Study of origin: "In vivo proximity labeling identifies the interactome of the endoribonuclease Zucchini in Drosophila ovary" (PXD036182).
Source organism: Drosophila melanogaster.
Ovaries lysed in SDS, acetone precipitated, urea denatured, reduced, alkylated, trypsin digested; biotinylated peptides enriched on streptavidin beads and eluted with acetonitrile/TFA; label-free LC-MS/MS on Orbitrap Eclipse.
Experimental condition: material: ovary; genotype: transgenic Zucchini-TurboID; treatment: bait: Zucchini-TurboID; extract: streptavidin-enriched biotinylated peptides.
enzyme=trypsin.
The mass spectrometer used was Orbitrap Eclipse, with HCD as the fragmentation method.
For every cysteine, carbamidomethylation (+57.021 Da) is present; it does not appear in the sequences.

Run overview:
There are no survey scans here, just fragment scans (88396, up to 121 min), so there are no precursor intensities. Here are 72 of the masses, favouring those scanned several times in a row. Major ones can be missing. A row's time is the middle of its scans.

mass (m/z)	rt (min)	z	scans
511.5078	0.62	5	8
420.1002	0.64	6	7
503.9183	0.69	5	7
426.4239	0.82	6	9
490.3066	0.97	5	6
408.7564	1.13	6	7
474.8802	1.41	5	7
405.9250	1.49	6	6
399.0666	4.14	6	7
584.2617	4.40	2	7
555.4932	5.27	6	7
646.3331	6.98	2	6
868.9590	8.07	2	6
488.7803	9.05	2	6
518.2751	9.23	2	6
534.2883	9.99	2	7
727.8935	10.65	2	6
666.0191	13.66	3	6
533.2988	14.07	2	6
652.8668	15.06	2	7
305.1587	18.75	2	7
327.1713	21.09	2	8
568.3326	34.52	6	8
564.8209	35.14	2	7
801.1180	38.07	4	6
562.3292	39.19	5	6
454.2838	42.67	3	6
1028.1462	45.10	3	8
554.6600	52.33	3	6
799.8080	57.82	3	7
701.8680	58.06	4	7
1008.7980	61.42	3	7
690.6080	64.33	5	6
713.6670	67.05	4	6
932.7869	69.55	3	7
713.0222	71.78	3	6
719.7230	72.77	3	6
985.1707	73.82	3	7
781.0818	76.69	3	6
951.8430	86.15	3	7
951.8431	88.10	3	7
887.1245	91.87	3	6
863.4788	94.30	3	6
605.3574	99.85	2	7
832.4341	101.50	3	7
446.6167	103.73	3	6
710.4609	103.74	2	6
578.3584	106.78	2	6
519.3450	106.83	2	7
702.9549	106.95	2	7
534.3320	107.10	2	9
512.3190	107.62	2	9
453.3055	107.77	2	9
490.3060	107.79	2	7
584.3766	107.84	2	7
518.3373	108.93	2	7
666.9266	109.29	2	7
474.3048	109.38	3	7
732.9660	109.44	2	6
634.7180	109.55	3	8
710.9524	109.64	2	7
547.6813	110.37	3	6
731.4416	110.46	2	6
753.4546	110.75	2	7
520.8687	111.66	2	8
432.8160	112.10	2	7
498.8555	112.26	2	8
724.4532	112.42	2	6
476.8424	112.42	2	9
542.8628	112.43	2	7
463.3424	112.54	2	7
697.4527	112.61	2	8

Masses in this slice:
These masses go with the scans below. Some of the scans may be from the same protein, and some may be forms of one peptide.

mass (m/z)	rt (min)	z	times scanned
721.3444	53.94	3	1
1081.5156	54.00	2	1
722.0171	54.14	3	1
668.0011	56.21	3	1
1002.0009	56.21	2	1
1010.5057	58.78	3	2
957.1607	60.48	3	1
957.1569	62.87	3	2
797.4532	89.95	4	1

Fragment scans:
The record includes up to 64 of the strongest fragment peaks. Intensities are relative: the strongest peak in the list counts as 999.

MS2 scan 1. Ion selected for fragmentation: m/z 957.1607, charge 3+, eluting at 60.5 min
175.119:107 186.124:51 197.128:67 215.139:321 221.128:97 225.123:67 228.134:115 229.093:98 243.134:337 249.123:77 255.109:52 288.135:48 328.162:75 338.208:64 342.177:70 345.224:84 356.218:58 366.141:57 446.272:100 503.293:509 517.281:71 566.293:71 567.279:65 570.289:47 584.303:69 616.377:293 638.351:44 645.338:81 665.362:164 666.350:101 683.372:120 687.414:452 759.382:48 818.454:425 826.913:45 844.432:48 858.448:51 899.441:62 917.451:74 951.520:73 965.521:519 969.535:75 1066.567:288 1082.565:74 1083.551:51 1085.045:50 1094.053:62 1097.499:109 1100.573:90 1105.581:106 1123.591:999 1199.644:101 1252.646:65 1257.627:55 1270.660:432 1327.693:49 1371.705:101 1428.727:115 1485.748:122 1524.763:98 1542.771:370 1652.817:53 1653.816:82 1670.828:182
Leading candidate: ELINNVGKTMVQGGGTFGTFMAIGTGIR
P(correct): 99%
Protein: Reactive oxygen species modulator 1 (Dmel\CG6878, Q9VUM2)
Peak labels:
175.119: y(1)
186.124: GK internal
215.139: a(2)
221.128: TF-28 internal
225.123: b(2)-18
228.134: IN internal
229.093: NN internal
243.134: b(2)
249.123: TF internal
328.162: NNV internal
338.208: b(3)-18
342.177: INN internal
345.224: y(3)
356.218: b(3)
446.272: y(4)
503.293: y(5)
566.293: b(5)-18
567.279: b(5)-17
584.303: b(5)
616.377: y(6)
665.362: b(6)-18
666.350: b(6)-17
683.372: b(6)
687.414: y(7)
818.454: y(8)
826.913: y(17)-18^2
951.520: b(9)-18
965.521: y(9)
969.535: b(9)
1066.567: y(10)
1082.565: b(10)-18
1083.551: b(10)-17
1085.045: y(22)-18^2
1094.053: y(22)^2
1100.573: b(10)
1105.581: y(11)-18
1123.591: y(11)
1199.644: b(11)
1252.646: y(12)-18
1257.627: y(25)^2
1270.660: y(12)
1327.693: b(12)
1371.705: y(13)
1428.727: y(14)
1485.748: y(15)
1524.763: y(16)-18
1542.771: y(16)
1652.817: y(17)-18
1653.816: y(17)-17
1670.828: y(17)

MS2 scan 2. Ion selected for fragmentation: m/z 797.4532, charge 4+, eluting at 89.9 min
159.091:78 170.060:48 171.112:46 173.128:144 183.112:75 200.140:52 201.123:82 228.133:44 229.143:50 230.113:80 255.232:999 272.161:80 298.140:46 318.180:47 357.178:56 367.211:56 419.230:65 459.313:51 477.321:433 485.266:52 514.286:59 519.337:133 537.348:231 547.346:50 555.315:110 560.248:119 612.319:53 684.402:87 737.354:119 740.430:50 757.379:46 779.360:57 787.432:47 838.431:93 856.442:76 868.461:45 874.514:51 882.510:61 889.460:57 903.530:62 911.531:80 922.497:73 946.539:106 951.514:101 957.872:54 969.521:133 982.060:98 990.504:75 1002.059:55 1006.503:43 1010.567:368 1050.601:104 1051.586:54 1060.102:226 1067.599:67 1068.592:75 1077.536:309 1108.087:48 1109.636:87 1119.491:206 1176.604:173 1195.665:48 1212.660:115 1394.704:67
Leading candidate: VPSTAVVDSIVVGAQGDIRNALINLHLSSLK
P(correct): 90%
Protein: FI02832p (Rad17-RA, B8A3U8)
Peak labels:
228.133: VGA internal
272.161: TAV internal
357.178: PSTA internal
547.346: y(5)
555.315: b(6)
684.402: y(6)
838.431: b(9)-18
856.442: b(9)
882.510: y(16)^2
911.531: y(8)
946.539: y(17)^2
951.514: b(10)-18
969.521: b(10)
982.060: y(18)^2
1002.059: y(19)-17^2
1010.567: y(19)^2
1051.586: y(20)-17^2
1060.102: y(20)^2
1068.592: b(11)
1109.636: y(21)^2
1195.665: b(24)^2

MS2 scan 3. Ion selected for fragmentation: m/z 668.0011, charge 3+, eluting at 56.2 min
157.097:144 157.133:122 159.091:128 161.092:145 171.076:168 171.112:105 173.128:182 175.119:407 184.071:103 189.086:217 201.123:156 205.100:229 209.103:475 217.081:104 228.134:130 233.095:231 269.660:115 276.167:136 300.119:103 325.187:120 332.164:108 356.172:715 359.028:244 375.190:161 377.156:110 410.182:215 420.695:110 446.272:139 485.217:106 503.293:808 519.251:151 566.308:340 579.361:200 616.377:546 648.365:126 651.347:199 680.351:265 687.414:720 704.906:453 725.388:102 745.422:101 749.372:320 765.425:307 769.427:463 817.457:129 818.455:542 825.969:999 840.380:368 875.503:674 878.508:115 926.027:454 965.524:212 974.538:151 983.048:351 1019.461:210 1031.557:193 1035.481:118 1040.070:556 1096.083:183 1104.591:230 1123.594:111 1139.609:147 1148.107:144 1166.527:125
Relative to scan 1, this peptide measures about 867.48 Da lighter. The peaks in common include scan 1's y(1), y(4), y(5), y(6), y(7), y(8), y(9) and y(11). Moved by the same mass: scan 1's b(10) to 233.095 (b(2) here), b(11) to 332.164 (b(3) here).
Leading candidate: TMVQGGGTFGTFMAIGTGIR
P(correct): 99%
Protein: Reactive oxygen species modulator 1 (Dmel\CG6878, Q9VUM2)
Peak labels:
175.119: y(1)
205.100: a(2)
233.095: b(2)
332.164: b(3)
446.272: y(4)
503.293: y(5)
616.377: y(6)
687.414: y(7)
818.455: y(8)
965.524: y(9)
1019.461: b(11)-18
1123.594: y(11)
1166.527: b(12)-18

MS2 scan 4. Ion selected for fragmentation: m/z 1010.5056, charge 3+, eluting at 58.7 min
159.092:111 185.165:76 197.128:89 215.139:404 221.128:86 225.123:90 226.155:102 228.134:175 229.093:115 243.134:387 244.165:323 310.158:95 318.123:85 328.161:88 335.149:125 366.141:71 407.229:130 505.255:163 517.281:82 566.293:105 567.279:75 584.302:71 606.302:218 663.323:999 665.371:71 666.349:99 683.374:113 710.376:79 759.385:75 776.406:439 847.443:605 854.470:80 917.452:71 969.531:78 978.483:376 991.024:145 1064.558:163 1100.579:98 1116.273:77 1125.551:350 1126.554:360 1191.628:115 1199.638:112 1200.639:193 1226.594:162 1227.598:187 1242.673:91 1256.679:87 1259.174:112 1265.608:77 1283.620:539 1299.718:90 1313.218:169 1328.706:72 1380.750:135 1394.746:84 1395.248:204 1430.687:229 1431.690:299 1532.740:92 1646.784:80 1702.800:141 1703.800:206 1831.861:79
Compared with scan 1, this peptide measures about 160.03 Da heavier. Shared peaks include scan 1's b(2), b(5), b(6), b(9), b(10) and b(11). Moved by the same mass: that scan's y(1) to 335.149 (y(2) here), y(3) to 505.255 (y(4) here), y(4) to 606.302 (y(5) here), y(5) to 663.323 (y(6) here), y(6) to 776.406 (y(7) here).
Leading candidate: ELINNVGKTMVQGGGTFGTFMAIGTGIRC
P(correct): 99%
Protein: Reactive oxygen species modulator 1 (Dmel\CG6878, Q9VUM2)
Peak labels:
215.139: a(2)
225.123: b(2)-18
228.134: IN internal
229.093: NN internal
243.134: b(2)
318.123: y(2)-17
328.161: NNV internal
335.149: y(2)
505.255: y(4)
566.293: b(5)-18
567.279: b(5)-17
584.302: b(5)
606.302: y(5)
663.323: y(6)
666.349: b(6)-17
683.374: b(6)
759.385: y(7)-17
776.406: y(7)
847.443: y(8)
969.531: b(9)
978.483: y(9)
1100.579: b(10)
1125.551: y(10)
1126.554: y(10) M+1
1199.638: b(11)
1226.594: y(11)
1227.598: y(11) M+1
1265.608: y(12)-18
1283.620: y(12)
1430.687: y(13)
1431.690: y(13) M+1
1702.800: y(17)
1703.800: y(17) M+1

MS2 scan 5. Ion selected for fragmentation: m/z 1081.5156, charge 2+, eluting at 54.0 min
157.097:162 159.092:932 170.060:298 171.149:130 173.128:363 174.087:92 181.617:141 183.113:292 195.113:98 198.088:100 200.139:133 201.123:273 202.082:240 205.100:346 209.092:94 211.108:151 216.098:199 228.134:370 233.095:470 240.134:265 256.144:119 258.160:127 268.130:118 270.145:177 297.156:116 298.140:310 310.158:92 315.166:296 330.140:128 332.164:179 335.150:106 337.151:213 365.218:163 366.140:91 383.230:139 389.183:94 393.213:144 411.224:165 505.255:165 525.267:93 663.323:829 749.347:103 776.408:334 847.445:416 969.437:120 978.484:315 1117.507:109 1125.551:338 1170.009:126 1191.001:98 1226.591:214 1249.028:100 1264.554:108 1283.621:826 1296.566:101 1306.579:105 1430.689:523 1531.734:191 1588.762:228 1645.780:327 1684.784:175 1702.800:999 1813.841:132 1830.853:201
Relative to scan 3, the neutral mass is about 160.04 Da heavier. Shared peaks include scan 3's b(2) and b(3). Shifted by that mass: that scan's y(1) to 335.150 (y(2) here), y(5) to 663.323 (y(6) here), y(6) to 776.408 (y(7) here), y(7) to 847.445 (y(8) here), y(8) to 978.484 (y(9) here).
Leading candidate: TMVQGGGTFGTFMAIGTGIRC
P(correct): 99%
Protein: Reactive oxygen species modulator 1 (Dmel\CG6878, Q9VUM2)
Peak labels:
198.088: GGT-18 internal
200.139: VQ-28 internal
205.100: a(2)
216.098: GGT internal
228.134: VQ internal
233.095: b(2)
332.164: b(3)
335.150: y(2)
505.255: y(4)
663.323: y(6)
776.408: y(7)
847.445: y(8)
978.484: y(9)
1125.551: y(10)
1226.591: y(11)
1283.621: y(12)
1430.689: y(13)
1531.734: y(14)
1588.762: y(15)
1645.780: y(16)
1684.784: y(17)-18
1702.800: y(17)
1813.841: y(18)-17
1830.853: y(18)

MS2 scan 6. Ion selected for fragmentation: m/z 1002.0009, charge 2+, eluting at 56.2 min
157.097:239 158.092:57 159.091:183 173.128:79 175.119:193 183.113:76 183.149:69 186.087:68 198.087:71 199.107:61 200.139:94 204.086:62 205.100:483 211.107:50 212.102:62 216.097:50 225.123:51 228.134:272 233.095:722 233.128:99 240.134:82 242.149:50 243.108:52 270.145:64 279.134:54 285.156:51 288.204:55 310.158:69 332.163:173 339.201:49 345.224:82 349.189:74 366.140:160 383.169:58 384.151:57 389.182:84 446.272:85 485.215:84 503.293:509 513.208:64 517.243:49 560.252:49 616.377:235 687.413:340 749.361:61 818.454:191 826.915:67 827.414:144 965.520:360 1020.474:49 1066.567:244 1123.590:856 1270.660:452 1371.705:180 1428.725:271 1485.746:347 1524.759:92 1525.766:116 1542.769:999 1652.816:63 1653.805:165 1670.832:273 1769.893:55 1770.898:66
Leading candidate: TMVQGGGTFGTFMAIGTGIR picked at isotope +1
P(correct): 99%
Protein: Reactive oxygen species modulator 1 (Dmel\CG6878, Q9VUM2)
Peak labels:
158.092: y(1)-17
175.119: y(1)
186.087: QG internal
198.087: GGT-18 internal
200.139: VQ-28 internal
205.100: a(2)
216.097: GGT internal
228.134: VQ internal
233.095: b(2)
242.149: AIG internal
243.108: QGG internal
285.156: VQG internal
288.204: y(2)
332.163: b(3)
345.224: y(3)
446.272: y(4)
503.293: y(5)
517.243: b(5)
616.377: y(6)
687.413: y(7)
818.454: y(8)
826.915: y(17)-18^2
827.414: y(17)-18^2 M+1
965.520: y(9)
1066.567: y(10)
1123.590: y(11)
1270.660: y(12)
1371.705: y(13)
1428.725: y(14)
1485.746: y(15)
1524.759: y(16)-18
1525.766: y(16)-18 M+1
1542.769: y(16)
1652.816: y(17)-18
1653.805: y(17)-17
1670.832: y(17)
1769.893: y(18)
1770.898: y(18) M+1

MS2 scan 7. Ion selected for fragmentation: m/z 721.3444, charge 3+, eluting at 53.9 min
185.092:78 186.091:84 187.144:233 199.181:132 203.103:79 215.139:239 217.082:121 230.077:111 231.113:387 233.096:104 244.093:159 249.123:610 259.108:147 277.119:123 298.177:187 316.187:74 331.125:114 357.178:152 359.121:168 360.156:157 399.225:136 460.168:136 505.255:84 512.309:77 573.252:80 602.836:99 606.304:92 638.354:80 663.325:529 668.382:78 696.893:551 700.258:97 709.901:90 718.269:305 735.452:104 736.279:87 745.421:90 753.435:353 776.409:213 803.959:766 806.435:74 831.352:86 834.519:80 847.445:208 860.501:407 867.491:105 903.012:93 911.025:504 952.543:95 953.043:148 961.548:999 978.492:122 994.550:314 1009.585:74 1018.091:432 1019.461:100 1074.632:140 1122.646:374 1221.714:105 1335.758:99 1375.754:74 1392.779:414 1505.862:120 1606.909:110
Same neutral mass as scan 5, at another charge and at about the same time. Shared peaks include that scan's b(2), y(4), y(6), y(7), y(8) and y(9).
Leading candidate: TMVQGGGTFGTFMAIGTGIRC
P(correct): 90%
Protein: Reactive oxygen species modulator 1 (Dmel\CG6878, Q9VUM2)
Peak labels:
233.096: b(2)
505.255: y(4)
606.304: y(5)
663.325: y(6)
776.409: y(7)
847.445: y(8)
978.492: y(9)
1019.461: b(11)-18
Apparently also in the isolation window: EFTDNELITTLTIGNVKCVRVYKAV/4 at m/z 721.64, with b(2) 277.119, y(6) 735.452, b(6) 736.279, y(7) 834.519, y(8) 994.550, y(9) 1122.646, y(10) 1221.714, y(11) 1335.758, y(12) 1392.779, y(13) 1505.862, y(14) 1606.909

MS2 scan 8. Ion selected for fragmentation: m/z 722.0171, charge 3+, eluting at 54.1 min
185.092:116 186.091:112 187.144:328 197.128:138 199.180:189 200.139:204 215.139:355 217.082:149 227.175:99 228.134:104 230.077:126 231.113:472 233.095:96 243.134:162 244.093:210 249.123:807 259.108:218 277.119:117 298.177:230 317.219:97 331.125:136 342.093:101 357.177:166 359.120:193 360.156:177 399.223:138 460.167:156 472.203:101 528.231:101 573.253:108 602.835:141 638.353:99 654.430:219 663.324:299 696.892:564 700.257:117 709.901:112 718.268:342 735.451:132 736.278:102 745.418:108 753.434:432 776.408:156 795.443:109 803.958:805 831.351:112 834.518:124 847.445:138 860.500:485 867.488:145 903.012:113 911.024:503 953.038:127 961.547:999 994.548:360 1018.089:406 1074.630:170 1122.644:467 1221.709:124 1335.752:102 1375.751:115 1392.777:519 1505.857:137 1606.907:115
Leading candidate: TMVQGGGTFGTFMAIGTGIRC picked at isotope +2
P(correct): 60%
Other contenders: another sequence or form (40%)
Protein: Reactive oxygen species modulator 1 (Dmel\CG6878, Q9VUM2), if the peptide is right
Peak labels:
233.095: b(2)
663.324: y(6)
776.408: y(7)
847.445: y(8)

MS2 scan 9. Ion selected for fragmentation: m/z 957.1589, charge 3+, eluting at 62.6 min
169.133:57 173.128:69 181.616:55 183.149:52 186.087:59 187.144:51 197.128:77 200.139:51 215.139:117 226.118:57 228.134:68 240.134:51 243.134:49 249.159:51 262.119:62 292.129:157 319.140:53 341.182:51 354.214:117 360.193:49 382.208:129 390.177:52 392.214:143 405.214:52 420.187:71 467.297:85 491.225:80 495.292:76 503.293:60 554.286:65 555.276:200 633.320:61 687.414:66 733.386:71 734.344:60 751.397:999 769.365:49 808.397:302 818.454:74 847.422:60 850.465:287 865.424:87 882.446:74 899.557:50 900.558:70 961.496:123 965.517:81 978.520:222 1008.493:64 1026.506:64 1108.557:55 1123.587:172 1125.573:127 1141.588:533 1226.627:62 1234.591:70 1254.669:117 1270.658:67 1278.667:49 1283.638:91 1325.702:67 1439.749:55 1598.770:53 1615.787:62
The same precursor as scan 1, but 2 min later. Shared peaks include scan 1's b(2), y(5), y(7), y(8), y(9), y(11) and y(12).
Leading candidate: ELINNVGKTMVQGGGTFGTFMAIGTGIR
P(correct): 90%
Protein: Reactive oxygen species modulator 1 (Dmel\CG6878, Q9VUM2)
Peak labels:
215.139: a(2)
243.134: b(2)
503.293: y(5)
687.414: y(7)
818.454: y(8)
865.424: b(17)-17^2
965.517: y(9)
1026.506: b(20)^2
1123.587: y(11)
1270.658: y(12)

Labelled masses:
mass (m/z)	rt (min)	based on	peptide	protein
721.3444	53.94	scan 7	TMVQGGGTFGTFMAIGTGIRC	Reactive oxygen species modulator 1 (Q9VUM2)
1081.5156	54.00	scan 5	TMVQGGGTFGTFMAIGTGIRC	Reactive oxygen species modulator 1 (Q9VUM2)
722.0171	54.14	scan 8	TMVQGGGTFGTFMAIGTGIRC picked at isotope +2 (uncertain)	Reactive oxygen species modulator 1 (Q9VUM2), if the peptide is right
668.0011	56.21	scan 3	TMVQGGGTFGTFMAIGTGIR	Reactive oxygen species modulator 1 (Q9VUM2)
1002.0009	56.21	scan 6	TMVQGGGTFGTFMAIGTGIR picked at isotope +1	Reactive oxygen species modulator 1 (Q9VUM2)
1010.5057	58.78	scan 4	ELINNVGKTMVQGGGTFGTFMAIGTGIRC	Reactive oxygen species modulator 1 (Q9VUM2)
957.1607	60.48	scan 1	ELINNVGKTMVQGGGTFGTFMAIGTGIR	Reactive oxygen species modulator 1 (Q9VUM2)
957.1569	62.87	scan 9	ELINNVGKTMVQGGGTFGTFMAIGTGIR	Reactive oxygen species modulator 1 (Q9VUM2)
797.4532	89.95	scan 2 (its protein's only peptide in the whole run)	VPSTAVVDSIVVGAQGDIRNALINLHLSSLK	Rad17-RA (rests on one peptide)

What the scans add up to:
- Scans 1, 3, 4, 5, 6, 7 and 9: 4 peptides of Reactive oxygen species modulator 1 (Dmel\CG6878, Q9VUM2). These scans cover residues 51-79 of its 79 residues. Scan 8 may belong here too.